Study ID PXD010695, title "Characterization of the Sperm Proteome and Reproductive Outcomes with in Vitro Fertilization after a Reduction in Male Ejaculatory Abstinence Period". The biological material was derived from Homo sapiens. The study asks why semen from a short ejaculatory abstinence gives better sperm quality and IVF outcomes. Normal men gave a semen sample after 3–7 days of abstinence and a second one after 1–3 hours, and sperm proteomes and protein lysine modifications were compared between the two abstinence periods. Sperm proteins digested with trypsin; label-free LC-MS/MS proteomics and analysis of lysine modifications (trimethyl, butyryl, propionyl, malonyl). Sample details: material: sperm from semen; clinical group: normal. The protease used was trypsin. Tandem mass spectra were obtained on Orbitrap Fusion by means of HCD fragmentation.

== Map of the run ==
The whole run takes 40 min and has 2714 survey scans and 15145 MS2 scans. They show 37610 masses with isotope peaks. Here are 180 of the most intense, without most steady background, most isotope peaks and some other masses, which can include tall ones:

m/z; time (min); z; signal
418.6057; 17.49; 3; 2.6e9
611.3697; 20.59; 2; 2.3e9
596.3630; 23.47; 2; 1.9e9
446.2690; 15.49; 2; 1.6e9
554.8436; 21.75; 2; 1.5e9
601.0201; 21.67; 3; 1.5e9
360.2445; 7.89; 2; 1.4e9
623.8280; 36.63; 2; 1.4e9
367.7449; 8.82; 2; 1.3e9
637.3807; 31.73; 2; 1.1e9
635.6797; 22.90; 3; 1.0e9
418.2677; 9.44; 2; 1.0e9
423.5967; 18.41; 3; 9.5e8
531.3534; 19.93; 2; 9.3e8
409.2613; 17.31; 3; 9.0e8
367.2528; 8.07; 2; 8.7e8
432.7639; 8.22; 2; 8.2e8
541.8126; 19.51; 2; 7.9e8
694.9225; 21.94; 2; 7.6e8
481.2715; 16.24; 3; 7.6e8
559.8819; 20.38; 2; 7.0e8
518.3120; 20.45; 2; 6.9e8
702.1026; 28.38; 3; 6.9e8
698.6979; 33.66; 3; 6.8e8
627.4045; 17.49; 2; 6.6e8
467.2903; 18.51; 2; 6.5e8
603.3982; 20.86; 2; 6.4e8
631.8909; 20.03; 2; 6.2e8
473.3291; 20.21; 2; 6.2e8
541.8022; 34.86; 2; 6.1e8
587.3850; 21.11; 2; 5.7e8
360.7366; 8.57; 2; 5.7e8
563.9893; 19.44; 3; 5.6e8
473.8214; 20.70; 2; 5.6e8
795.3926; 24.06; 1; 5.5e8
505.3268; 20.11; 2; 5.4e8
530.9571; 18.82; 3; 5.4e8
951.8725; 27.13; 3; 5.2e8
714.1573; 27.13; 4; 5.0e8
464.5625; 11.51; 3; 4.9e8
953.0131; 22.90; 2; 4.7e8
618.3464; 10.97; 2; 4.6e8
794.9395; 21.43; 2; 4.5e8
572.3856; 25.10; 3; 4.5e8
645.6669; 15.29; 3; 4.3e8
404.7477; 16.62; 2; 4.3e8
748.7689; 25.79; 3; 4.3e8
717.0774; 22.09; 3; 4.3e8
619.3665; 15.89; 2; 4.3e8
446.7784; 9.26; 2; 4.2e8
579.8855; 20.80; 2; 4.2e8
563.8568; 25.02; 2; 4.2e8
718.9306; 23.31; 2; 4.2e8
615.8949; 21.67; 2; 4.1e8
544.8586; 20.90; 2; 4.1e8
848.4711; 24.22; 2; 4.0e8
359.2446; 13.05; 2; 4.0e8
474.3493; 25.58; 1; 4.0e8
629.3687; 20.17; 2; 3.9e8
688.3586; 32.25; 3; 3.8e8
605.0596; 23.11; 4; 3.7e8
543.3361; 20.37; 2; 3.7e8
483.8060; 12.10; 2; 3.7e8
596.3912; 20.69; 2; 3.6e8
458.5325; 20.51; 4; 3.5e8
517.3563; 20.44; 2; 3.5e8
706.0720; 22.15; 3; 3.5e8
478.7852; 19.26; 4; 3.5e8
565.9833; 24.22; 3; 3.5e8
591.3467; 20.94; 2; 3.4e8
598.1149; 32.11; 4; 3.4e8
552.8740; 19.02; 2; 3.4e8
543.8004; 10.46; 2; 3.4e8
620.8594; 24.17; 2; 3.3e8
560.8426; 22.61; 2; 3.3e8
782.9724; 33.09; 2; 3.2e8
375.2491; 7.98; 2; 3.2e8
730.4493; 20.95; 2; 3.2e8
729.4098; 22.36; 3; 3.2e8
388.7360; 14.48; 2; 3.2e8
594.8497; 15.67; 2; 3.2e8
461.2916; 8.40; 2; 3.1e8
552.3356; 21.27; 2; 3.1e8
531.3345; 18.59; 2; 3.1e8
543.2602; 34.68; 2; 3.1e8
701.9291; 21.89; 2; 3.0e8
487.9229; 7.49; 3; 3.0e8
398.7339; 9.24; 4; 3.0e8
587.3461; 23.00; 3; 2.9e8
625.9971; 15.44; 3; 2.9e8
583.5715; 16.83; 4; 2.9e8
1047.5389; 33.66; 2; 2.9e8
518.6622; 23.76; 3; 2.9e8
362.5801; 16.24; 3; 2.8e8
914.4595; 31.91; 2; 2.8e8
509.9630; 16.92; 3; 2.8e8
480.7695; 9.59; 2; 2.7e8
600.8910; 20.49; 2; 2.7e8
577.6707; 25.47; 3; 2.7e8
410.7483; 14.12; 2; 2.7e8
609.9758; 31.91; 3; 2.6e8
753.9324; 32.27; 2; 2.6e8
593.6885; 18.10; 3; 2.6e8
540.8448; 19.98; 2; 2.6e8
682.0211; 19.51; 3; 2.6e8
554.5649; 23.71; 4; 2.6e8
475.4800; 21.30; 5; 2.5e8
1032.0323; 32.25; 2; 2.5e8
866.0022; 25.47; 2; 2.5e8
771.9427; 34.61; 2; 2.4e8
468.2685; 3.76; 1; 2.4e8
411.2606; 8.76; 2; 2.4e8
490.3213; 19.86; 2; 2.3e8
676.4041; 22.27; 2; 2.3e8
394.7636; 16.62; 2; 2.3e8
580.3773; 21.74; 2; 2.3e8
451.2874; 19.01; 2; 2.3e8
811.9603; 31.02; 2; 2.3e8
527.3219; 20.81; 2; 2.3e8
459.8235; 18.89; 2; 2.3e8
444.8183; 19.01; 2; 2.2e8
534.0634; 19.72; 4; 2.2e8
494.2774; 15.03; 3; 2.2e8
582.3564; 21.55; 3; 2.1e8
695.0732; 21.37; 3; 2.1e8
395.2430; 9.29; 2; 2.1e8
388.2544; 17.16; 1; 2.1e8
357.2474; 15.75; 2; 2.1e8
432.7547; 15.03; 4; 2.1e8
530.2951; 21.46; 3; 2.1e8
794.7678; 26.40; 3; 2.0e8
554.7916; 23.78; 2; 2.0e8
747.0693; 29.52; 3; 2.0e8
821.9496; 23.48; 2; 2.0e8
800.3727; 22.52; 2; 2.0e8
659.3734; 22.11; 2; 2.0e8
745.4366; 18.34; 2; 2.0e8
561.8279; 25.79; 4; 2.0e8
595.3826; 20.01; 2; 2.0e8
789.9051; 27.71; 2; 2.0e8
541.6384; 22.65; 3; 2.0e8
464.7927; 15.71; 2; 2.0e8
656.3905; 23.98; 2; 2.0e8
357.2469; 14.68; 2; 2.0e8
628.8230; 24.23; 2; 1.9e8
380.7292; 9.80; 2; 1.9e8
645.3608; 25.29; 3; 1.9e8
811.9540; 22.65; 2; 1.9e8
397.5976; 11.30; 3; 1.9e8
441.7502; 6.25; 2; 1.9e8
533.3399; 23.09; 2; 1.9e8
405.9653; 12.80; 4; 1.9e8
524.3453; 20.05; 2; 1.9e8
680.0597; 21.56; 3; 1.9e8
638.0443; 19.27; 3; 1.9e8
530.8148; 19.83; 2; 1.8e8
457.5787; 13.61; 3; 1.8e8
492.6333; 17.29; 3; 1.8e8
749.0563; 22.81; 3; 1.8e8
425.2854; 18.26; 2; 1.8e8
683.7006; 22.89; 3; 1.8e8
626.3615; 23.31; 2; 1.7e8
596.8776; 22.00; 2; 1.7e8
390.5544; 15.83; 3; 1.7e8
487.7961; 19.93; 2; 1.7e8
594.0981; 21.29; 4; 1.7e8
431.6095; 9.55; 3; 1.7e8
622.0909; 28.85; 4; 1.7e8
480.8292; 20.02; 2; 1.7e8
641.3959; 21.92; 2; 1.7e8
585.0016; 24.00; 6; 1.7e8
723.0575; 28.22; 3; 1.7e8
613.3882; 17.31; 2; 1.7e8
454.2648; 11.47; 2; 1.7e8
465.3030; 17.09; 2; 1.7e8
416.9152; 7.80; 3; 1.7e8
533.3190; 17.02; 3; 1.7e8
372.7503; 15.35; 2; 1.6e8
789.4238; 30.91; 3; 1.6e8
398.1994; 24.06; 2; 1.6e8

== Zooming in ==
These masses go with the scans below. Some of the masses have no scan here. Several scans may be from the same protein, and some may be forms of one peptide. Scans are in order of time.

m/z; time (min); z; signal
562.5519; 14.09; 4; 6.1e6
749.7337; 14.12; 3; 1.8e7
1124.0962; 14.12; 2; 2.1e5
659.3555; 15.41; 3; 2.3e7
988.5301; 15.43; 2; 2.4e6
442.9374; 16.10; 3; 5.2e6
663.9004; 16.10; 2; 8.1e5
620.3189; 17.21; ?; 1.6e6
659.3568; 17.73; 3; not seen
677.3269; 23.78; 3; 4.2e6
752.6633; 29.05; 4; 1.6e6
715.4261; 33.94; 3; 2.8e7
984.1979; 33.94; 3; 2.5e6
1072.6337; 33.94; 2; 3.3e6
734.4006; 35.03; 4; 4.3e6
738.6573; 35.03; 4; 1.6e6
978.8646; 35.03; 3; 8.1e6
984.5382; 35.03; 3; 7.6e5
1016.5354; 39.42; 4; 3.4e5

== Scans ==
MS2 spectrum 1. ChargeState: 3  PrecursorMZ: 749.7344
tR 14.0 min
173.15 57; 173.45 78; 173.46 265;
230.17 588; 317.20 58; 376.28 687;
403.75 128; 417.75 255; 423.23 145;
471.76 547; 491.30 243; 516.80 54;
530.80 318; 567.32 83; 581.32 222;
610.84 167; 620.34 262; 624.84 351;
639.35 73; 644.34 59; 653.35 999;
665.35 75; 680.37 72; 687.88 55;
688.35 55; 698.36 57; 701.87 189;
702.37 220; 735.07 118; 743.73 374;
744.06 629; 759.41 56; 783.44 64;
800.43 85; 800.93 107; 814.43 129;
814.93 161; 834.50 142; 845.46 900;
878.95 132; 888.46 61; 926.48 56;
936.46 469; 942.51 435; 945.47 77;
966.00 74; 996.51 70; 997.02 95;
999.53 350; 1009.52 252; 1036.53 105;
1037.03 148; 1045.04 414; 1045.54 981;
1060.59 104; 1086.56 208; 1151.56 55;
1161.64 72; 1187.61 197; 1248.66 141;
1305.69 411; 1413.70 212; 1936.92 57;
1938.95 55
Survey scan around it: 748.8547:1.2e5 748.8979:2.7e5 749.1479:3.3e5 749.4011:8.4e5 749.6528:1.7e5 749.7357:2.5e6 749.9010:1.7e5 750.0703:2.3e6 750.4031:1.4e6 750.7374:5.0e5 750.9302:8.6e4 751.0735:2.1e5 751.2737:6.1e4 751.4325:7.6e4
Putative peptide: [+229.1629]-SC[+57.0215]K[+229.1629]PETSGPPQEDK[+229.1629]
How sure: almost certain, 99%
Protein: T-complex protein 11 homolog (TCP11, Q8WWU5)
Annotated peaks:
173.15 57 n/a; 173.45 78 n/a; 173.46 265 n/a;
230.17 588 intact tag; 317.20 58 b1; 376.28 687 y1;
403.75 128 n/a; 417.75 255 b3++; 423.23 145 y5++;
471.76 547 y6++; 491.30 243 y2; 516.80 54 n/a;
530.80 318 b5++; 567.32 83 n/a; 581.32 222 b6++;
610.84 167 n/a; 620.34 262 y3; 624.84 351 b7++;
639.35 73 n/a; 644.34 59 b8-H2O++; 653.35 999 b8++;
665.35 75 n/a; 680.37 72 n/a; 687.88 55 n/a;
688.35 55 n/a; 698.36 57 n/a; 701.87 189 b9++;
702.37 220 b9++ isotope; 735.07 118 n/a; 743.73 374 precursor-H2O+++;
744.06 629 precursor-NH3+++; 759.41 56 n/a; 783.44 64 n/a;
800.43 85 n/a; 800.93 107 n/a; 814.43 129 b11++;
814.93 161 b11++ isotope; 834.50 142 b3; 845.46 900 y5;
878.95 132 b12++; 888.46 61 n/a; 926.48 56 n/a;
936.46 469 b13++; 942.51 435 y6; 945.47 77 n/a;
966.00 74 y13++; 996.51 70 n/a; 997.02 95 n/a;
999.53 350 y7; 1009.52 252 n/a; 1036.53 105 n/a;
1037.03 148 n/a; 1045.04 414 n/a; 1045.54 981 n/a;
1060.59 104 b5; 1086.56 208 y8; 1151.56 55 n/a;
1161.64 72 b6; 1187.61 197 y9; 1248.66 141 b7;
1305.69 411 b8; 1413.70 212 y11; 1936.92 57 n/a;
1938.95 55 n/a

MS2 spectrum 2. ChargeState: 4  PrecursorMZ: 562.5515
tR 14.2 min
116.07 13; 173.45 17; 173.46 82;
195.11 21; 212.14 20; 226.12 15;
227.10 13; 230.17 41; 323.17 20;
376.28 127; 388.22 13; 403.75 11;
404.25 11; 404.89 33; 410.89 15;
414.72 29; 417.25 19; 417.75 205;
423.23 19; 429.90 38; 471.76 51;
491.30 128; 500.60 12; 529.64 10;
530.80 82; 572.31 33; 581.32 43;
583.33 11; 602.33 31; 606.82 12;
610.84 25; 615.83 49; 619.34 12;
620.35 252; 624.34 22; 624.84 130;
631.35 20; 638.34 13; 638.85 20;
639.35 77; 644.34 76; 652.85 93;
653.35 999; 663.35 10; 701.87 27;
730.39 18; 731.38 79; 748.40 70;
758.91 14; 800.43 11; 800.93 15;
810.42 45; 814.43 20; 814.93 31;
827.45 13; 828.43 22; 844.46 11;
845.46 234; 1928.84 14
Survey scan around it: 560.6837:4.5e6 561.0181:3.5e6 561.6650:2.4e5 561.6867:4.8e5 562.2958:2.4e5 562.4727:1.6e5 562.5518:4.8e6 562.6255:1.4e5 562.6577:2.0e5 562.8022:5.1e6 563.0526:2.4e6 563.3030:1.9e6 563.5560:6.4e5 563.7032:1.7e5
The same neutral mass as scan 1, at another charge and at about the same time. Recurring here: that scan's b9++, b11++, y1, y2, y3, y5, y5++ and y6++.
Putative peptide: [+229.1629]-SC[+57.0215]K[+229.1629]PETSGPPQEDK[+229.1629]
How sure: almost certain, 99%
Protein: T-complex protein 11 homolog (TCP11, Q8WWU5)
Annotated peaks:
116.07 13 n/a; 173.45 17 n/a; 173.46 82 n/a;
195.11 21 internal PP; 212.14 20 n/a; 226.12 15 internal PQ;
227.10 13 internal PE; 230.17 41 intact tag; 323.17 20 internal PPQ;
376.28 127 y1; 388.22 13 n/a; 403.75 11 n/a;
404.25 11 n/a; 404.89 33 n/a; 410.89 15 n/a;
414.72 29 y5-NH3++; 417.25 19 n/a; 417.75 205 b3++;
423.23 19 y5++; 429.90 38 n/a; 471.76 51 y6++;
491.30 128 y2; 500.60 12 n/a; 529.64 10 n/a;
530.80 82 b5++; 572.31 33 b6-H2O++; 581.32 43 b6++;
583.33 11 n/a; 602.33 31 y3-H2O; 606.82 12 n/a;
610.84 25 n/a; 615.83 49 b7-H2O++; 619.34 12 n/a;
620.35 252 y3; 624.34 22 n/a; 624.84 130 b7++;
631.35 20 n/a; 638.34 13 n/a; 638.85 20 n/a;
639.35 77 n/a; 644.34 76 y13+++; 652.85 93 n/a;
653.35 999 b8++; 663.35 10 n/a; 701.87 27 b9++;
730.39 18 y4-H2O; 731.38 79 y4-NH3; 748.40 70 y4;
758.91 14 n/a; 800.43 11 n/a; 800.93 15 n/a;
810.42 45 n/a; 814.43 20 b11++; 814.93 31 b11++ isotope;
827.45 13 y5-H2O; 828.43 22 y5-NH3; 844.46 11 n/a;
845.46 234 y5; 1928.84 14 n/a

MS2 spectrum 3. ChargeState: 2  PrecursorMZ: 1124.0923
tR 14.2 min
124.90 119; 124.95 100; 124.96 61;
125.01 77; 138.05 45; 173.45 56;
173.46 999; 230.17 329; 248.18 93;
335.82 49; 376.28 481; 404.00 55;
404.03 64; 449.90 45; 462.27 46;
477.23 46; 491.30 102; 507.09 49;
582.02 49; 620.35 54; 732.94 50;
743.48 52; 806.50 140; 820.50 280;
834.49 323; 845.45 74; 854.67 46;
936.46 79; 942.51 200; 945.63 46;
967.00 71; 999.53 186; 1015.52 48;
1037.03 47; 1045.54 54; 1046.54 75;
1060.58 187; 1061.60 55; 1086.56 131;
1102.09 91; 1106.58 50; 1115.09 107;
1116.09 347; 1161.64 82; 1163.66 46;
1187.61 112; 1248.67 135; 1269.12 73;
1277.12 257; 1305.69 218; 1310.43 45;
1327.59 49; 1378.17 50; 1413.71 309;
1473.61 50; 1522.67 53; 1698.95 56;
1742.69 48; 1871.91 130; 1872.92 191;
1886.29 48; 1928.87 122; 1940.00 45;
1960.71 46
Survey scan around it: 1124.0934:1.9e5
Same neutral mass as scan 2, at another charge and at about the same time. Shared peaks include that scan's y1, y2, y3 and y5.
Putative peptide: [+229.1629]-SC[+57.0215]K[+229.1629]PETSGPPQEDK[+229.1629]
How sure: highly likely, 90%
Protein: T-complex protein 11 homolog (TCP11, Q8WWU5)
Annotated peaks:
124.90 119 n/a; 124.95 100 n/a; 124.96 61 n/a;
125.01 77 n/a; 138.05 45 n/a; 173.45 56 n/a;
173.46 999 n/a; 230.17 329 intact tag; 248.18 93 n/a;
335.82 49 n/a; 376.28 481 y1; 404.00 55 n/a;
404.03 64 n/a; 449.90 45 n/a; 462.27 46 n/a;
477.23 46 b2; 491.30 102 y2; 507.09 49 n/a;
582.02 49 n/a; 620.35 54 y3; 732.94 50 n/a;
743.48 52 n/a; 806.50 140 a3; 820.50 280 n/a;
834.49 323 b3; 845.45 74 y5; 854.67 46 n/a;
936.46 79 b13++; 942.51 200 y6; 945.63 46 n/a;
967.00 71 n/a; 999.53 186 y7; 1015.52 48 n/a;
1037.03 47 n/a; 1045.54 54 n/a; 1046.54 75 n/a;
1060.58 187 b5; 1061.60 55 n/a; 1086.56 131 y8;
1102.09 91 n/a; 1106.58 50 n/a; 1115.09 107 precursor-H2O++;
1116.09 347 n/a; 1161.64 82 b6; 1163.66 46 n/a;
1187.61 112 y9; 1248.67 135 b7; 1269.12 73 n/a;
1277.12 257 n/a; 1305.69 218 b8; 1310.43 45 n/a;
1327.59 49 n/a; 1378.17 50 n/a; 1413.71 309 y11;
1473.61 50 n/a; 1522.67 53 n/a; 1698.95 56 n/a;
1742.69 48 n/a; 1871.91 130 b13; 1872.92 191 b13 isotope;
1886.29 48 n/a; 1928.87 122 n/a; 1940.00 45 n/a;
1960.71 46 n/a

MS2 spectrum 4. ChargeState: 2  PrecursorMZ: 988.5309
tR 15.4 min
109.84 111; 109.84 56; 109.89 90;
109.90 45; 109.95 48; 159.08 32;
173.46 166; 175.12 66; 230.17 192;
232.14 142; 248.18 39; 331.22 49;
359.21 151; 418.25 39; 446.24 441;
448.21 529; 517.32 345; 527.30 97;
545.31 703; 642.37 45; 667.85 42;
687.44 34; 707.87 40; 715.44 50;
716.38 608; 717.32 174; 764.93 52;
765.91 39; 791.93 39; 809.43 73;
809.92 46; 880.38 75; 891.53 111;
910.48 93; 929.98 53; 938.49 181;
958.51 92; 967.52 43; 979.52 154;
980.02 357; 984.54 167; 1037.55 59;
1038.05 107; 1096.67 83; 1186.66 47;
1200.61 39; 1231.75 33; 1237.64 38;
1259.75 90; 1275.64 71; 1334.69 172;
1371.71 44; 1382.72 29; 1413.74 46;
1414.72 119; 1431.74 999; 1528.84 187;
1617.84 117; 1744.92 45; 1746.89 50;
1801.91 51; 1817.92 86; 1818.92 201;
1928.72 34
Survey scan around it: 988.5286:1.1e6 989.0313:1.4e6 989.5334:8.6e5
Putative peptide: [+229.1629]-ESVPPK[+229.1629]YPGDSEGR
How sure: almost certain, 99%
Protein: T-complex protein 11 homolog (TCP11, Q8WWU5)
Annotated peaks:
109.84 111 n/a; 109.84 56 n/a; 109.89 90 n/a;
109.90 45 n/a; 109.95 48 n/a; 159.08 32 n/a;
173.46 166 n/a; 175.12 66 y1; 230.17 192 intact tag;
232.14 142 y2; 248.18 39 n/a; 331.22 49 a1;
359.21 151 b1; 418.25 39 a2; 446.24 441 b2;
448.21 529 y4; 517.32 345 a3; 527.30 97 b3-H2O;
545.31 703 b3; 642.37 45 b4; 667.85 42 y10++;
687.44 34 n/a; 707.87 40 y11-NH3++; 715.44 50 internal PPK[+229.1629]Y;
716.38 608 y11++; 717.32 174 y7; 764.93 52 b10++;
765.91 39 y12++; 791.93 39 n/a; 809.43 73 y13++;
809.92 46 n/a; 880.38 75 y8; 891.53 111 n/a;
910.48 93 n/a; 929.98 53 n/a; 938.49 181 n/a;
958.51 92 n/a; 967.52 43 n/a; 979.52 154 precursor-H2O++;
980.02 357 precursor-NH3++; 984.54 167 n/a; 1037.55 59 n/a;
1038.05 107 n/a; 1096.67 83 b6; 1186.66 47 n/a;
1200.61 39 n/a; 1231.75 33 a7; 1237.64 38 y9;
1259.75 90 b7; 1275.64 71 n/a; 1334.69 172 y10;
1371.71 44 n/a; 1382.72 29 n/a; 1413.74 46 y11-H2O;
1414.72 119 y11-NH3; 1431.74 999 y11; 1528.84 187 b10;
1617.84 117 y13; 1744.92 45 b12; 1746.89 50 n/a;
1801.91 51 n/a; 1817.92 86 n/a; 1818.92 201 n/a;
1928.72 34 n/a

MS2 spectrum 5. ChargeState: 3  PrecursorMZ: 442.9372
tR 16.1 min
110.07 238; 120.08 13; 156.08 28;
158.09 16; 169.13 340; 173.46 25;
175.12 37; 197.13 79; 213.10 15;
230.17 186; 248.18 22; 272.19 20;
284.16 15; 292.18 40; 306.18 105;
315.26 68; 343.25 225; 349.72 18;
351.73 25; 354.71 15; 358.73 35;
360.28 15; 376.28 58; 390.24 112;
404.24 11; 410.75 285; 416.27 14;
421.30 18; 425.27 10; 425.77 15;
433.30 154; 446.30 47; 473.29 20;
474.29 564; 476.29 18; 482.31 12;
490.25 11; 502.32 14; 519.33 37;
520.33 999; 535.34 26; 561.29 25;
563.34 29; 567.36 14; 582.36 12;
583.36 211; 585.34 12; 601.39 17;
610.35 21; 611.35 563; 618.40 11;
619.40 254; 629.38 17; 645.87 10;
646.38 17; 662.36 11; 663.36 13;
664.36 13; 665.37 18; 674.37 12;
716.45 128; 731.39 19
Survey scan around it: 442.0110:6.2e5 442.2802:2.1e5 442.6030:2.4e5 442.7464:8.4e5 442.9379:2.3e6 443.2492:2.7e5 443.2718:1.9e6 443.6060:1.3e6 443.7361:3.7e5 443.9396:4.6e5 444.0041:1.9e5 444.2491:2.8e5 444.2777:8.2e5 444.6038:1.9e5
Putative peptide: [+229.1629]-IMHPVSGK[+229.1629]
How sure: almost certain, 99%
Protein: ADP-ribose pyrophosphatase, mitochondrial (NUDT9, Q9BW91)
Annotated peaks:
110.07 238 imm H; 120.08 13 n/a; 156.08 28 n/a;
158.09 16 n/a; 169.13 340 internal PV-CO; 173.46 25 n/a;
175.12 37 n/a; 197.13 79 internal PV; 213.10 15 n/a;
230.17 186 intact tag; 248.18 22 n/a; 272.19 20 n/a;
284.16 15 internal PVS; 292.18 40 n/a; 306.18 105 b3++;
315.26 68 a1; 343.25 225 b1; 349.72 18 y5-H2O++;
351.73 25 n/a; 354.71 15 b4++; 358.73 35 y5++;
360.28 15 n/a; 376.28 58 y1; 390.24 112 n/a;
404.24 11 b5++; 410.75 285 n/a; 416.27 14 y2-NH3;
421.30 18 n/a; 425.27 10 n/a; 425.77 15 n/a;
433.30 154 y2; 446.30 47 a2; 473.29 20 n/a;
474.29 564 b2; 476.29 18 n/a; 482.31 12 n/a;
490.25 11 n/a; 502.32 14 y3-H2O; 519.33 37 n/a;
520.33 999 y3; 535.34 26 n/a; 561.29 25 n/a;
563.34 29 n/a; 567.36 14 n/a; 582.36 12 n/a;
583.36 211 a3; 585.34 12 n/a; 601.39 17 y4-H2O;
610.35 21 n/a; 611.35 563 b3; 618.40 11 n/a;
619.40 254 y4; 629.38 17 n/a; 645.87 10 n/a;
646.38 17 n/a; 662.36 11 n/a; 663.36 13 n/a;
664.36 13 n/a; 665.37 18 n/a; 674.37 12 n/a;
716.45 128 y5; 731.39 19 n/a

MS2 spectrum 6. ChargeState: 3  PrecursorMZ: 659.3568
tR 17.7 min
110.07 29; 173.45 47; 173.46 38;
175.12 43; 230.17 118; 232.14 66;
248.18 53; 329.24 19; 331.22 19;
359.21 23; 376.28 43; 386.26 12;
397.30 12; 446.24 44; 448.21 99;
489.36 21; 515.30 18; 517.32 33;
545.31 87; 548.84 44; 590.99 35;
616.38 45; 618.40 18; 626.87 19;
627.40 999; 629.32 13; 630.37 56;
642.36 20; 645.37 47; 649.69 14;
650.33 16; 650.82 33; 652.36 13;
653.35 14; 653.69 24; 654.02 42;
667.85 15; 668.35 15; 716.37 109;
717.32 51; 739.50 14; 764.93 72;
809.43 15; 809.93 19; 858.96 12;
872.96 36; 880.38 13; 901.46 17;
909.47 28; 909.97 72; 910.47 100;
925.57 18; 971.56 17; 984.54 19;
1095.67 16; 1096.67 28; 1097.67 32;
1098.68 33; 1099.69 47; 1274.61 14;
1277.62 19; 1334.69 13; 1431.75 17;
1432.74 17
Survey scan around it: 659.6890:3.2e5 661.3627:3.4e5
Same neutral mass as scan 4, in a different charge state, but 2 min later. The peaks in common include scan 4's y4, y7, y8, y10, y10++, y11, y11++ and y13++.
Putative peptide: [+229.1629]-ESVPPK[+229.1629]YPGDSEGR
How sure: almost certain, 99%
Protein: T-complex protein 11 homolog (TCP11, Q8WWU5)
Annotated peaks:
110.07 29 n/a; 173.45 47 n/a; 173.46 38 n/a;
175.12 43 y1; 230.17 118 intact tag; 232.14 66 y2;
248.18 53 n/a; 329.24 19 n/a; 331.22 19 a1;
359.21 23 b1; 376.28 43 n/a; 386.26 12 n/a;
397.30 12 n/a; 446.24 44 b2; 448.21 99 y4;
489.36 21 n/a; 515.30 18 n/a; 517.32 33 a3;
545.31 87 b3; 548.84 44 b6++; 590.99 35 n/a;
616.38 45 n/a; 618.40 18 n/a; 626.87 19 n/a;
627.40 999 n/a; 629.32 13 n/a; 630.37 56 b7++;
642.36 20 n/a; 645.37 47 n/a; 649.69 14 n/a;
650.33 16 n/a; 650.82 33 n/a; 652.36 13 n/a;
653.35 14 precursor-H2O+++; 653.69 24 precursor-H2O+++ isotope; 654.02 42 precursor-H2O+++ 2nd isotope;
667.85 15 y10++; 668.35 15 y10++ isotope; 716.37 109 y11++;
717.32 51 y7; 739.50 14 n/a; 764.93 72 b10++;
809.43 15 y13++; 809.93 19 y13++ isotope; 858.96 12 n/a;
872.96 36 b12++; 880.38 13 y8; 901.46 17 n/a;
909.47 28 n/a; 909.97 72 n/a; 910.47 100 n/a;
925.57 18 n/a; 971.56 17 n/a; 984.54 19 n/a;
1095.67 16 n/a; 1096.67 28 b6; 1097.67 32 b6 isotope;
1098.68 33 b6 2nd isotope; 1099.69 47 n/a; 1274.61 14 n/a;
1277.62 19 n/a; 1334.69 13 y10; 1431.75 17 y11;
1432.74 17 y11 isotope

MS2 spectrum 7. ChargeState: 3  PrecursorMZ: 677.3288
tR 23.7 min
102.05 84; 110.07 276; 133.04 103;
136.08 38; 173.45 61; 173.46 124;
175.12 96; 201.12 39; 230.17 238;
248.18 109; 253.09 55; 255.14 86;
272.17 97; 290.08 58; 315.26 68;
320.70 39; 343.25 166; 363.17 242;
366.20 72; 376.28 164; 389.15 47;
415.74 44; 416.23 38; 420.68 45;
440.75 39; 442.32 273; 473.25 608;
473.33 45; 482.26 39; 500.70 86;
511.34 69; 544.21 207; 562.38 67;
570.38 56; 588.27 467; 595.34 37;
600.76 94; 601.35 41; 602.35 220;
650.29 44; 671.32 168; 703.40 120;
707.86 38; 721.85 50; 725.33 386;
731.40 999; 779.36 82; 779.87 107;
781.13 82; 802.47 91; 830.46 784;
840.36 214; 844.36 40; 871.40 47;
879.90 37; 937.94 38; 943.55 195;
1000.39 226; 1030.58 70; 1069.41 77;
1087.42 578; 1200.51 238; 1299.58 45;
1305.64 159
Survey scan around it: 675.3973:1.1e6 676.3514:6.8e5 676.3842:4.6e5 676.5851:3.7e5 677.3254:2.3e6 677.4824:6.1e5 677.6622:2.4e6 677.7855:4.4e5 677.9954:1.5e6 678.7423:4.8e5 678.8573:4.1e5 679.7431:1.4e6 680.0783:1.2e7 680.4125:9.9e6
Putative peptide: no confident match

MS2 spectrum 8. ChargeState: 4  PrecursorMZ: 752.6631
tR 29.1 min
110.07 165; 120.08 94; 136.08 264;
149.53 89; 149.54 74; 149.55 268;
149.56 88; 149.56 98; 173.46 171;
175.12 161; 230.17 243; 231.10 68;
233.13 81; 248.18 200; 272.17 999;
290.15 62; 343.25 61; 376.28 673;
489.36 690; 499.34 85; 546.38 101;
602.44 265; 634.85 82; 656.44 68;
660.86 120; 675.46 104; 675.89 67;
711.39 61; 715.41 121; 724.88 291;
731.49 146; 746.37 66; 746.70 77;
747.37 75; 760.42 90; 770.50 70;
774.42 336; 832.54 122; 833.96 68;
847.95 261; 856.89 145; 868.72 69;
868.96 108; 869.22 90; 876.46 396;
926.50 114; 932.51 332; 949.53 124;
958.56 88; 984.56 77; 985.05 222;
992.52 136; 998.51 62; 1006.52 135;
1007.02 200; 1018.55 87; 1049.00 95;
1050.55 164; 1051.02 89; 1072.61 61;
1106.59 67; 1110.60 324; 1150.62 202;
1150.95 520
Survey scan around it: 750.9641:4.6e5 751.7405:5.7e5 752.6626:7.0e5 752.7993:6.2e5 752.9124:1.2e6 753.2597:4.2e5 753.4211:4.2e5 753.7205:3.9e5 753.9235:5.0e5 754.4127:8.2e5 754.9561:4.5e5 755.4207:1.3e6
Putative peptide: [+229.1629]-FVNLTHHNQQVFGPYYTEILK[+229.1629] picked at isotope +1
How sure: almost certain, 99%
Protein: T-complex protein 11 homolog (TCP11, Q8WWU5)
Annotated peaks:
110.07 165 imm H; 120.08 94 imm F; 136.08 264 imm Y;
149.53 89 n/a; 149.54 74 n/a; 149.55 268 n/a;
149.56 88 n/a; 149.56 98 n/a; 173.46 171 n/a;
175.12 161 n/a; 230.17 243 intact tag; 231.10 68 n/a;
233.13 81 n/a; 248.18 200 n/a; 272.17 999 n/a;
290.15 62 n/a; 343.25 61 n/a; 376.28 673 y1;
489.36 690 y2; 499.34 85 n/a; 546.38 101 n/a;
602.44 265 y3; 634.85 82 n/a; 656.44 68 n/a;
660.86 120 b9++; 675.46 104 n/a; 675.89 67 n/a;
711.39 61 n/a; 715.41 121 n/a; 724.88 291 b10++;
731.49 146 y4; 746.37 66 n/a; 746.70 77 n/a;
747.37 75 n/a; 760.42 90 n/a; 770.50 70 n/a;
774.42 336 b11++; 832.54 122 n/a; 833.96 68 n/a;
847.95 261 b12++; 856.89 145 n/a; 868.72 69 n/a;
868.96 108 n/a; 869.22 90 n/a; 876.46 396 b13++;
926.50 114 n/a; 932.51 332 n/a; 949.53 124 n/a;
958.56 88 n/a; 984.56 77 n/a; 985.05 222 n/a;
992.52 136 n/a; 998.51 62 n/a; 1006.52 135 b15++;
1007.02 200 b15++ isotope; 1018.55 87 n/a; 1049.00 95 n/a;
1050.55 164 n/a; 1051.02 89 n/a; 1072.61 61 n/a;
1106.59 67 n/a; 1110.60 324 n/a; 1150.62 202 n/a;
1150.95 520 n/a

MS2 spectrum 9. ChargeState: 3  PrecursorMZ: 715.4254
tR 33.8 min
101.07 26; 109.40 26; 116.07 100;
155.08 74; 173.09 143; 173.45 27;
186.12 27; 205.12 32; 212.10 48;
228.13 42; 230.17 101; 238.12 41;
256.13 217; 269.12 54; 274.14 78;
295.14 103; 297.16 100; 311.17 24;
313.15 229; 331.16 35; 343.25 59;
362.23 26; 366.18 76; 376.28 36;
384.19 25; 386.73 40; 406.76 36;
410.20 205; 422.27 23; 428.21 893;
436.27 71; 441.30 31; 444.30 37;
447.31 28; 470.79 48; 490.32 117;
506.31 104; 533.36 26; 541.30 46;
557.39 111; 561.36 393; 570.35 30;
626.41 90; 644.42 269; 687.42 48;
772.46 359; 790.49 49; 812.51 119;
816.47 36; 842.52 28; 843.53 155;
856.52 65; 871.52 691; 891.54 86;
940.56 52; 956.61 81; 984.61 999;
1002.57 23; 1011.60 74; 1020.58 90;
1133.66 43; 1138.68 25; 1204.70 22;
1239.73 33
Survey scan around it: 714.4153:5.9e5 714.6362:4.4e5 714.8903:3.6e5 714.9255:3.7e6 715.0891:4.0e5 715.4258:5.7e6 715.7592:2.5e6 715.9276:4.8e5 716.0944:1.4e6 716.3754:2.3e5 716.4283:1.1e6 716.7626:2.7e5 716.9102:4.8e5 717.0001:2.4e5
Putative peptide: [+229.1629]-TLISPAQALETK[+229.1629]VESV
How sure: almost certain, 98%
Protein: T-complex protein 11 homolog (TCP11, Q8WWU5)
Annotated peaks:
101.07 26 imm Q; 109.40 26 n/a; 116.07 100 n/a;
155.08 74 n/a; 173.09 143 n/a; 173.45 27 n/a;
186.12 27 n/a; 205.12 32 y2; 212.10 48 n/a;
228.13 42 n/a; 230.17 101 intact tag; 238.12 41 n/a;
256.13 217 n/a; 269.12 54 n/a; 274.14 78 n/a;
295.14 103 n/a; 297.16 100 n/a; 311.17 24 n/a;
313.15 229 n/a; 331.16 35 n/a; 343.25 59 n/a;
362.23 26 n/a; 366.18 76 n/a; 376.28 36 n/a;
384.19 25 n/a; 386.73 40 n/a; 406.76 36 n/a;
410.20 205 n/a; 422.27 23 n/a; 428.21 893 n/a;
436.27 71 n/a; 441.30 31 n/a; 444.30 37 b2;
447.31 28 n/a; 470.79 48 n/a; 490.32 117 n/a;
506.31 104 n/a; 533.36 26 n/a; 541.30 46 n/a;
557.39 111 b3; 561.36 393 n/a; 570.35 30 n/a;
626.41 90 b4-H2O; 644.42 269 b4; 687.42 48 n/a;
772.46 359 n/a; 790.49 49 y5; 812.51 119 b6;
816.47 36 n/a; 842.52 28 n/a; 843.53 155 n/a;
856.52 65 b12++; 871.52 691 n/a; 891.54 86 y6;
940.56 52 b7; 956.61 81 n/a; 984.61 999 n/a;
1002.57 23 y7-H2O; 1011.60 74 b8; 1020.58 90 y7;
1133.66 43 y8; 1138.68 25 n/a; 1204.70 22 y9;
1239.73 33 n/a

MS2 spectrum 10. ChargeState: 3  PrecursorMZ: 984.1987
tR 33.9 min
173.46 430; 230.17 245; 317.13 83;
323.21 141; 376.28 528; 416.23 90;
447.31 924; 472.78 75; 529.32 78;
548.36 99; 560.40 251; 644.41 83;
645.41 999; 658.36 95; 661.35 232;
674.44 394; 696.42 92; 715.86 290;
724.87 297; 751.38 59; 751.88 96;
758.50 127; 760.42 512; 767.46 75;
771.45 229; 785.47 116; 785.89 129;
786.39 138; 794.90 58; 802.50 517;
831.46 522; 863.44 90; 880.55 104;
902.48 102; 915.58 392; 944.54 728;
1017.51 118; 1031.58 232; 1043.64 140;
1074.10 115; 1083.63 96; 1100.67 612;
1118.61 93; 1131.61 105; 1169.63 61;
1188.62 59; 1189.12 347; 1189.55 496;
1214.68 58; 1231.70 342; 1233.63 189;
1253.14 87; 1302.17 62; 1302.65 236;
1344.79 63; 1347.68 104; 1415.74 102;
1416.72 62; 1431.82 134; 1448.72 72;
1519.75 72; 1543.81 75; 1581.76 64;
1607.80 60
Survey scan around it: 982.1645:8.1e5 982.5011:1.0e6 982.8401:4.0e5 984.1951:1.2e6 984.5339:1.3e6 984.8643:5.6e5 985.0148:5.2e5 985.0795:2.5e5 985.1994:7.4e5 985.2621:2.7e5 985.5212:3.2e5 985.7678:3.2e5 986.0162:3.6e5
Putative peptide: [+229.1629]-NM[+15.9949]GLVALSSDNTASLMGQLQNIAK[+229.1629]
How sure: almost certain, 99%
Protein: T-complex protein 11 homolog (TCP11, Q8WWU5)
Annotated peaks:
173.46 430 n/a; 230.17 245 intact tag; 317.13 83 internal MGQ;
323.21 141 n/a; 376.28 528 y1; 416.23 90 n/a;
447.31 924 y2; 472.78 75 n/a; 529.32 78 n/a;
548.36 99 n/a; 560.40 251 y3; 644.41 83 n/a;
645.41 999 n/a; 658.36 95 n/a; 661.35 232 b4;
674.44 394 y4; 696.42 92 b5-CH4SO; 715.86 290 n/a;
724.87 297 n/a; 751.38 59 n/a; 751.88 96 n/a;
758.50 127 n/a; 760.42 512 b5; 767.46 75 b6-CH4SO;
771.45 229 n/a; 785.47 116 y5-NH3; 785.89 129 n/a;
786.39 138 n/a; 794.90 58 n/a; 802.50 517 y5;
831.46 522 b6; 863.44 90 n/a; 880.55 104 b7-CH4SO;
902.48 102 n/a; 915.58 392 y6; 944.54 728 b7;
1017.51 118 n/a; 1031.58 232 b8; 1043.64 140 y7;
1074.10 115 n/a; 1083.63 96 y8-NH3; 1100.67 612 y8;
1118.61 93 b9; 1131.61 105 n/a; 1169.63 61 b10-CH4SO;
1188.62 59 n/a; 1189.12 347 n/a; 1189.55 496 n/a;
1214.68 58 y9-NH3; 1231.70 342 y9; 1233.63 189 b10;
1253.14 87 n/a; 1302.17 62 n/a; 1302.65 236 n/a;
1344.79 63 y10; 1347.68 104 b11; 1415.74 102 n/a;
1416.72 62 n/a; 1431.82 134 y11; 1448.72 72 b12;
1519.75 72 b13; 1543.81 75 n/a; 1581.76 64 n/a;
1607.80 60 n/a

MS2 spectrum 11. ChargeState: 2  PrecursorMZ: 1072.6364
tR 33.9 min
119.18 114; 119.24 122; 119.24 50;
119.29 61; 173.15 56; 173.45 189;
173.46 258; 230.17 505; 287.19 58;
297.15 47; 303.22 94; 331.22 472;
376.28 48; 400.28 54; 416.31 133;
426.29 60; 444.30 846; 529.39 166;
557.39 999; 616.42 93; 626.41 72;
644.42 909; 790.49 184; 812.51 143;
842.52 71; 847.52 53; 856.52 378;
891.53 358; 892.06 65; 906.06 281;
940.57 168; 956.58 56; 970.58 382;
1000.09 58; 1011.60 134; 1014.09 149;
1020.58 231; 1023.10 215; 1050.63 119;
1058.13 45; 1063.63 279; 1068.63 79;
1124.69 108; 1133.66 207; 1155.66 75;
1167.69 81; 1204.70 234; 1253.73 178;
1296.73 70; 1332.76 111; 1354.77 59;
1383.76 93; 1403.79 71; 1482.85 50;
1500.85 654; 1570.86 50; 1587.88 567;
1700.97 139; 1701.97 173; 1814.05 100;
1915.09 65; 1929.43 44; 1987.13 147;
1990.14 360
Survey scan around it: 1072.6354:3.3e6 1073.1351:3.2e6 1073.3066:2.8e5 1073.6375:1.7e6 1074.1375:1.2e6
Same neutral mass as scan 9, in a different charge state and at about the same time. The peaks in common include scan 9's b7, b8, b12++, y5, y6, y7, y8 and y9.
Putative peptide: [+229.1629]-TLISPAQALETK[+229.1629]VESV
How sure: almost certain, 99%
Protein: T-complex protein 11 homolog (TCP11, Q8WWU5)
Annotated peaks:
119.18 114 n/a; 119.24 122 n/a; 119.24 50 n/a;
119.29 61 n/a; 173.15 56 n/a; 173.45 189 n/a;
173.46 258 n/a; 230.17 505 intact tag; 287.19 58 n/a;
297.15 47 internal PAQ; 303.22 94 a1; 331.22 472 b1;
376.28 48 n/a; 400.28 54 n/a; 416.31 133 a2;
426.29 60 b2-H2O; 444.30 846 b2; 529.39 166 a3;
557.39 999 b3; 616.42 93 a4; 626.41 72 b4-H2O;
644.42 909 b4; 790.49 184 y5; 812.51 143 b6;
842.52 71 n/a; 847.52 53 b12-H2O++; 856.52 378 b12++;
891.53 358 y6; 892.06 65 n/a; 906.06 281 b13++;
940.57 168 b7; 956.58 56 n/a; 970.58 382 b14++;
1000.09 58 n/a; 1011.60 134 b8; 1014.09 149 b15++;
1020.58 231 y7; 1023.10 215 n/a; 1050.63 119 n/a;
1058.13 45 n/a; 1063.63 279 precursor-H2O++; 1068.63 79 n/a;
1124.69 108 b9; 1133.66 207 y8; 1155.66 75 n/a;
1167.69 81 n/a; 1204.70 234 y9; 1253.73 178 b10;
1296.73 70 n/a; 1332.76 111 y10; 1354.77 59 b11;
1383.76 93 n/a; 1403.79 71 y11; 1482.85 50 y12-H2O;
1500.85 654 y12; 1570.86 50 y13-NH3; 1587.88 567 y13;
1700.97 139 y14; 1701.97 173 y14 isotope; 1814.05 100 y15;
1915.09 65 n/a; 1929.43 44 n/a; 1987.13 147 n/a;
1990.14 360 n/a

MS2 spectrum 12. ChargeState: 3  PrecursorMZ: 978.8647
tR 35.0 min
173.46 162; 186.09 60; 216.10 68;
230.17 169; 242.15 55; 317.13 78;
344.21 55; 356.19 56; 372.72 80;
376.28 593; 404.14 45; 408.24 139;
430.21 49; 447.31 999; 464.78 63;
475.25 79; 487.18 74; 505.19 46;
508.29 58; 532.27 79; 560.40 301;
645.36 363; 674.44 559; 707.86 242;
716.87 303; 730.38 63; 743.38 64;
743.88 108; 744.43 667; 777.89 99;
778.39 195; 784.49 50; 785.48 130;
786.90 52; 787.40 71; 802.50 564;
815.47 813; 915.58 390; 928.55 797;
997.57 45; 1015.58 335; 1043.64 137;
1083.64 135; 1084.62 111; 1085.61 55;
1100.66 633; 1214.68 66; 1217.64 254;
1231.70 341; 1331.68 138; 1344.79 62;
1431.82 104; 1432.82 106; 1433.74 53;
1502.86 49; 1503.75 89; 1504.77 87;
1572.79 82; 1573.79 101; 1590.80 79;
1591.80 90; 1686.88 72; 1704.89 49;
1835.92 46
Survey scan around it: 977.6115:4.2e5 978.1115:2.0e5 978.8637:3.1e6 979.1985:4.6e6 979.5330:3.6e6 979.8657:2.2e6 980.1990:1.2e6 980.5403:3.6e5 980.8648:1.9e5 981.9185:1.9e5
Compared with scan 10, the neutral mass is about 16.00 Da lighter. The peaks in common include scan 10's y4, y5, y6, y7, y8, y9, y10 and y11. Shifted by that mass: scan 10's b4 to 645.36, b5 to 744.43, b6 to 815.47, b7 to 928.55, b8 to 1015.58.
Putative peptide: [+229.1629]-NMGLVALSSDNTASLMGQLQNIAK[+229.1629]
How sure: almost certain, 99%
Protein: T-complex protein 11 homolog (TCP11, Q8WWU5)
Annotated peaks:
173.46 162 n/a; 186.09 60 internal GQ; 216.10 68 internal NT;
230.17 169 intact tag; 242.15 55 internal QL; 317.13 78 internal MGQ;
344.21 55 b1; 356.19 56 internal LQN; 372.72 80 n/a;
376.28 593 y1; 404.14 45 internal SSDN; 408.24 139 n/a;
430.21 49 internal LMGQ; 447.31 999 y2; 464.78 63 n/a;
475.25 79 b2; 487.18 74 n/a; 505.19 46 n/a;
508.29 58 n/a; 532.27 79 b3; 560.40 301 y3;
645.36 363 b4; 674.44 559 y4; 707.86 242 n/a;
716.87 303 n/a; 730.38 63 n/a; 743.38 64 n/a;
743.88 108 n/a; 744.43 667 b5; 777.89 99 n/a;
778.39 195 n/a; 784.49 50 n/a; 785.48 130 y5-NH3;
786.90 52 n/a; 787.40 71 n/a; 802.50 564 y5;
815.47 813 b6; 915.58 390 y6; 928.55 797 b7;
997.57 45 b8-H2O; 1015.58 335 b8; 1043.64 137 y7;
1083.64 135 y8-NH3; 1084.62 111 n/a; 1085.61 55 n/a;
1100.66 633 y8; 1214.68 66 y9-NH3; 1217.64 254 b10;
1231.70 341 y9; 1331.68 138 b11; 1344.79 62 y10;
1431.82 104 y11; 1432.82 106 y11 isotope; 1433.74 53 n/a;
1502.86 49 y12; 1503.75 89 n/a; 1504.77 87 n/a;
1572.79 82 b14-H2O; 1573.79 101 b14-H2O isotope; 1590.80 79 b14;
1591.80 90 b14 isotope; 1686.88 72 n/a; 1704.89 49 n/a;
1835.92 46 n/a

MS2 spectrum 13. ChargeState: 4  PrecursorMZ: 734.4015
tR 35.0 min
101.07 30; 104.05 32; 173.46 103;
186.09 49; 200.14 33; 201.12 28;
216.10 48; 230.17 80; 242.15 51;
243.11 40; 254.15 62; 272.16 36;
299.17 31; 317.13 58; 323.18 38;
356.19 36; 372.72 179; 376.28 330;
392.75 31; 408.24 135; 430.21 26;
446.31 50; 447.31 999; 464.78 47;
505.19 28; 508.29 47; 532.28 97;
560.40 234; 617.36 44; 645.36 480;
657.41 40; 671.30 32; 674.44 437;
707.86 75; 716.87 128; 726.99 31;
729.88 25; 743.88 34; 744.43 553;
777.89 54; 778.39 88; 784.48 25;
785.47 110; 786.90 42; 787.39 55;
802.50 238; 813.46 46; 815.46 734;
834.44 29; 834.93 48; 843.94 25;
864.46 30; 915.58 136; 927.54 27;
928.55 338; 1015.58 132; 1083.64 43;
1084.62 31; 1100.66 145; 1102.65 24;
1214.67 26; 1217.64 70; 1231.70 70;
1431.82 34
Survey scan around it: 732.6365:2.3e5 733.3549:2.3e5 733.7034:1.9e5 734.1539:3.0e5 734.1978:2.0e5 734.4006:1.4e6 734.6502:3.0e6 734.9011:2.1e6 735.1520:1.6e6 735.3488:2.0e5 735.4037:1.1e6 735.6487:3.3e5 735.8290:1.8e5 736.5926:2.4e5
Same neutral mass as scan 12, at another charge and at about the same time. Recurring here: that scan's y2, y3, y4, y5, y6, y8, y9 and y11.
Putative peptide: [+229.1629]-NMGLVALSSDNTASLMGQLQNIAK[+229.1629]
How sure: almost certain, 99%
Protein: T-complex protein 11 homolog (TCP11, Q8WWU5)
Annotated peaks:
101.07 30 imm Q; 104.05 32 imm M; 173.46 103 n/a;
186.09 49 internal GQ; 200.14 33 n/a; 201.12 28 internal LS;
216.10 48 internal NT; 230.17 80 intact tag; 242.15 51 internal QL;
243.11 40 internal QN; 254.15 62 internal ALS-H2O; 272.16 36 internal ALS;
299.17 31 internal GQL; 317.13 58 internal MGQ; 323.18 38 n/a;
356.19 36 internal LQN; 372.72 179 n/a; 376.28 330 y1;
392.75 31 n/a; 408.24 135 n/a; 430.21 26 internal LMGQ;
446.31 50 n/a; 447.31 999 y2; 464.78 47 n/a;
505.19 28 n/a; 508.29 47 n/a; 532.28 97 b3;
560.40 234 y3; 617.36 44 a4; 645.36 480 b4;
657.41 40 y4-NH3; 671.30 32 n/a; 674.44 437 y4;
707.86 75 n/a; 716.87 128 n/a; 726.99 31 n/a;
729.88 25 n/a; 743.88 34 n/a; 744.43 553 b5;
777.89 54 n/a; 778.39 88 n/a; 784.48 25 n/a;
785.47 110 y5-NH3; 786.90 42 n/a; 787.39 55 n/a;
802.50 238 y5; 813.46 46 n/a; 815.46 734 b6;
834.44 29 n/a; 834.93 48 n/a; 843.94 25 n/a;
864.46 30 n/a; 915.58 136 y6; 927.54 27 n/a;
928.55 338 b7; 1015.58 132 b8; 1083.64 43 y8-NH3;
1084.62 31 n/a; 1100.66 145 y8; 1102.65 24 n/a;
1214.67 26 y9-NH3; 1217.64 70 b10; 1231.70 70 y9;
1431.82 34 y11

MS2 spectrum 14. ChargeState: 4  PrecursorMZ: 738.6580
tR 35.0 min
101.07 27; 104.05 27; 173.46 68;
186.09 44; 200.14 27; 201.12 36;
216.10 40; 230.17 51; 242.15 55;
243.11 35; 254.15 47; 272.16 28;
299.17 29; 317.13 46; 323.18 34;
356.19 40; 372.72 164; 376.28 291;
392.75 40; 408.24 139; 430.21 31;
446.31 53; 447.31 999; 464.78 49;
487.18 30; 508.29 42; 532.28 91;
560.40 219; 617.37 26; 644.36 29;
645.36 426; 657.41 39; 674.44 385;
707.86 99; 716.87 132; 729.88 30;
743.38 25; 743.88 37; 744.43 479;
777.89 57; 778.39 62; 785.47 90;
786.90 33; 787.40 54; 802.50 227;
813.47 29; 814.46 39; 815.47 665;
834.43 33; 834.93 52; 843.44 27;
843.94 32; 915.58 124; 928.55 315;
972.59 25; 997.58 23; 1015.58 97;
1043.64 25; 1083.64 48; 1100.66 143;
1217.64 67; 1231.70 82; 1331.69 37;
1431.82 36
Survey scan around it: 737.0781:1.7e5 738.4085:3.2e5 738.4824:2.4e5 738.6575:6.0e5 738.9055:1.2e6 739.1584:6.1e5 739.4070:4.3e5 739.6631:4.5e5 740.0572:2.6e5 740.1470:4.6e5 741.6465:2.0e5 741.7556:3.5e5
Putative peptide: [+229.1629]-NMGLVALSSDNTASLM[+15.9949]GQLQNIAK[+229.1629] picked at isotope +1
How sure: highly likely, 90%
Protein: T-complex protein 11 homolog (TCP11, Q8WWU5)
Annotated peaks:
101.07 27 imm Q; 104.05 27 imm M; 173.46 68 n/a;
186.09 44 internal GQ; 200.14 27 n/a; 201.12 36 internal LS;
216.10 40 internal NT; 230.17 51 intact tag; 242.15 55 internal QL;
243.11 35 internal QN; 254.15 47 internal ALS-H2O; 272.16 28 internal ALS;
299.17 29 internal GQL; 317.13 46 n/a; 323.18 34 n/a;
356.19 40 internal LQN; 372.72 164 n/a; 376.28 291 y1;
392.75 40 n/a; 408.24 139 n/a; 430.21 31 n/a;
446.31 53 n/a; 447.31 999 y2; 464.78 49 n/a;
487.18 30 n/a; 508.29 42 n/a; 532.28 91 b3;
560.40 219 y3; 617.37 26 a4; 644.36 29 n/a;
645.36 426 b4; 657.41 39 y4-NH3; 674.44 385 y4;
707.86 99 n/a; 716.87 132 n/a; 729.88 30 n/a;
743.38 25 n/a; 743.88 37 n/a; 744.43 479 b5;
777.89 57 n/a; 778.39 62 n/a; 785.47 90 y5-NH3;
786.90 33 n/a; 787.40 54 n/a; 802.50 227 y5;
813.47 29 n/a; 814.46 39 n/a; 815.47 665 b6;
834.43 33 n/a; 834.93 52 n/a; 843.44 27 n/a;
843.94 32 n/a; 915.58 124 y6; 928.55 315 b7;
972.59 25 n/a; 997.58 23 b8-H2O; 1015.58 97 b8;
1043.64 25 y7; 1083.64 48 y8-NH3; 1100.66 143 y8;
1217.64 67 b10; 1231.70 82 n/a; 1331.69 37 b11;
1431.82 36 n/a

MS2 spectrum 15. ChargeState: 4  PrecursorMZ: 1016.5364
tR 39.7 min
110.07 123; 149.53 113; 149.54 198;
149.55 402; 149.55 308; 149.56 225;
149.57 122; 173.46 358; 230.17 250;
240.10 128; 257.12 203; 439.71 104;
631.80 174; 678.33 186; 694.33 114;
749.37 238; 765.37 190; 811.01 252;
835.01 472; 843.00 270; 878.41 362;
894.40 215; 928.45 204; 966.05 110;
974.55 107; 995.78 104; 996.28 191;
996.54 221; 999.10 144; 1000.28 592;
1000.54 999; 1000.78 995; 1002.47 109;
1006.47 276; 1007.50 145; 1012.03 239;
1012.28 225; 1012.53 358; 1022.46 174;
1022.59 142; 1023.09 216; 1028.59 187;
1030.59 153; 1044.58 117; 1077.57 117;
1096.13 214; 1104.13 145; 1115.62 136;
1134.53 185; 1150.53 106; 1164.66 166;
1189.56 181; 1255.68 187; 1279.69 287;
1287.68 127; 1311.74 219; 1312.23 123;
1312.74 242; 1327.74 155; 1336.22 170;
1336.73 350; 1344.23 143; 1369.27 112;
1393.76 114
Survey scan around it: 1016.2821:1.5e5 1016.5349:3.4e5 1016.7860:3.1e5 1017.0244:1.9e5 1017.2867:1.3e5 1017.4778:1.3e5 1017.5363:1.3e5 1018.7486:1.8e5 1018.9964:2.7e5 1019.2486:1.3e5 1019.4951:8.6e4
Putative peptide: not identified

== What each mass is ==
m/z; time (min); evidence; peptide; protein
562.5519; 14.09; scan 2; [+229.1629]-SC[+57.0215]K[+229.1629]PETSGPPQEDK[+229.1629]; TCP11
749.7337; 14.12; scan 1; [+229.1629]-SC[+57.0215]K[+229.1629]PETSGPPQEDK[+229.1629]; TCP11
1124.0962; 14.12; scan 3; [+229.1629]-SC[+57.0215]K[+229.1629]PETSGPPQEDK[+229.1629]; TCP11
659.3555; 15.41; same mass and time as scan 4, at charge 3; [+229.1629]-ESVPPK[+229.1629]YPGDSEGR; TCP11
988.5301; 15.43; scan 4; [+229.1629]-ESVPPK[+229.1629]YPGDSEGR; TCP11
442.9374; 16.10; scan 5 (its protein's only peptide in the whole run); [+229.1629]-IMHPVSGK[+229.1629]; NUDT9 (rests on one peptide)
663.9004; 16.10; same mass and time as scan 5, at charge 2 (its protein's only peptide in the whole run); [+229.1629]-IMHPVSGK[+229.1629]; NUDT9 (rests on one peptide)
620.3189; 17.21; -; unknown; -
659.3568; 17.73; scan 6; [+229.1629]-ESVPPK[+229.1629]YPGDSEGR; TCP11
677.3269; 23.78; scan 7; unknown; -
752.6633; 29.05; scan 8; [+229.1629]-FVNLTHHNQQVFGPYYTEILK[+229.1629] picked at isotope +1; TCP11
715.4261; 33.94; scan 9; [+229.1629]-TLISPAQALETK[+229.1629]VESV; TCP11
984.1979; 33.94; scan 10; [+229.1629]-NM[+15.9949]GLVALSSDNTASLMGQLQNIAK[+229.1629]; TCP11
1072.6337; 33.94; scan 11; [+229.1629]-TLISPAQALETK[+229.1629]VESV; TCP11
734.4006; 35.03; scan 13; [+229.1629]-NMGLVALSSDNTASLMGQLQNIAK[+229.1629]; TCP11
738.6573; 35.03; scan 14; [+229.1629]-NMGLVALSSDNTASLM[+15.9949]GQLQNIAK[+229.1629] picked at isotope +1; TCP11
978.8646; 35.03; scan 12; [+229.1629]-NMGLVALSSDNTASLMGQLQNIAK[+229.1629]; TCP11
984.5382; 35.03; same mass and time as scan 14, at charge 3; [+229.1629]-NMGLVALSSDNTASLM[+15.9949]GQLQNIAK[+229.1629] picked at isotope +1; TCP11
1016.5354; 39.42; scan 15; unknown; -

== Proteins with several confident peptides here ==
- Scans 1, 2, 3, 4, 6, 8, 9, 10, 11, 12, 13 and 14: 5 peptides of T-complex protein 11 homolog (TCP11, Q8WWU5). These scans cover residues 6-33, 394-417 and 467-503 of its 503 residues.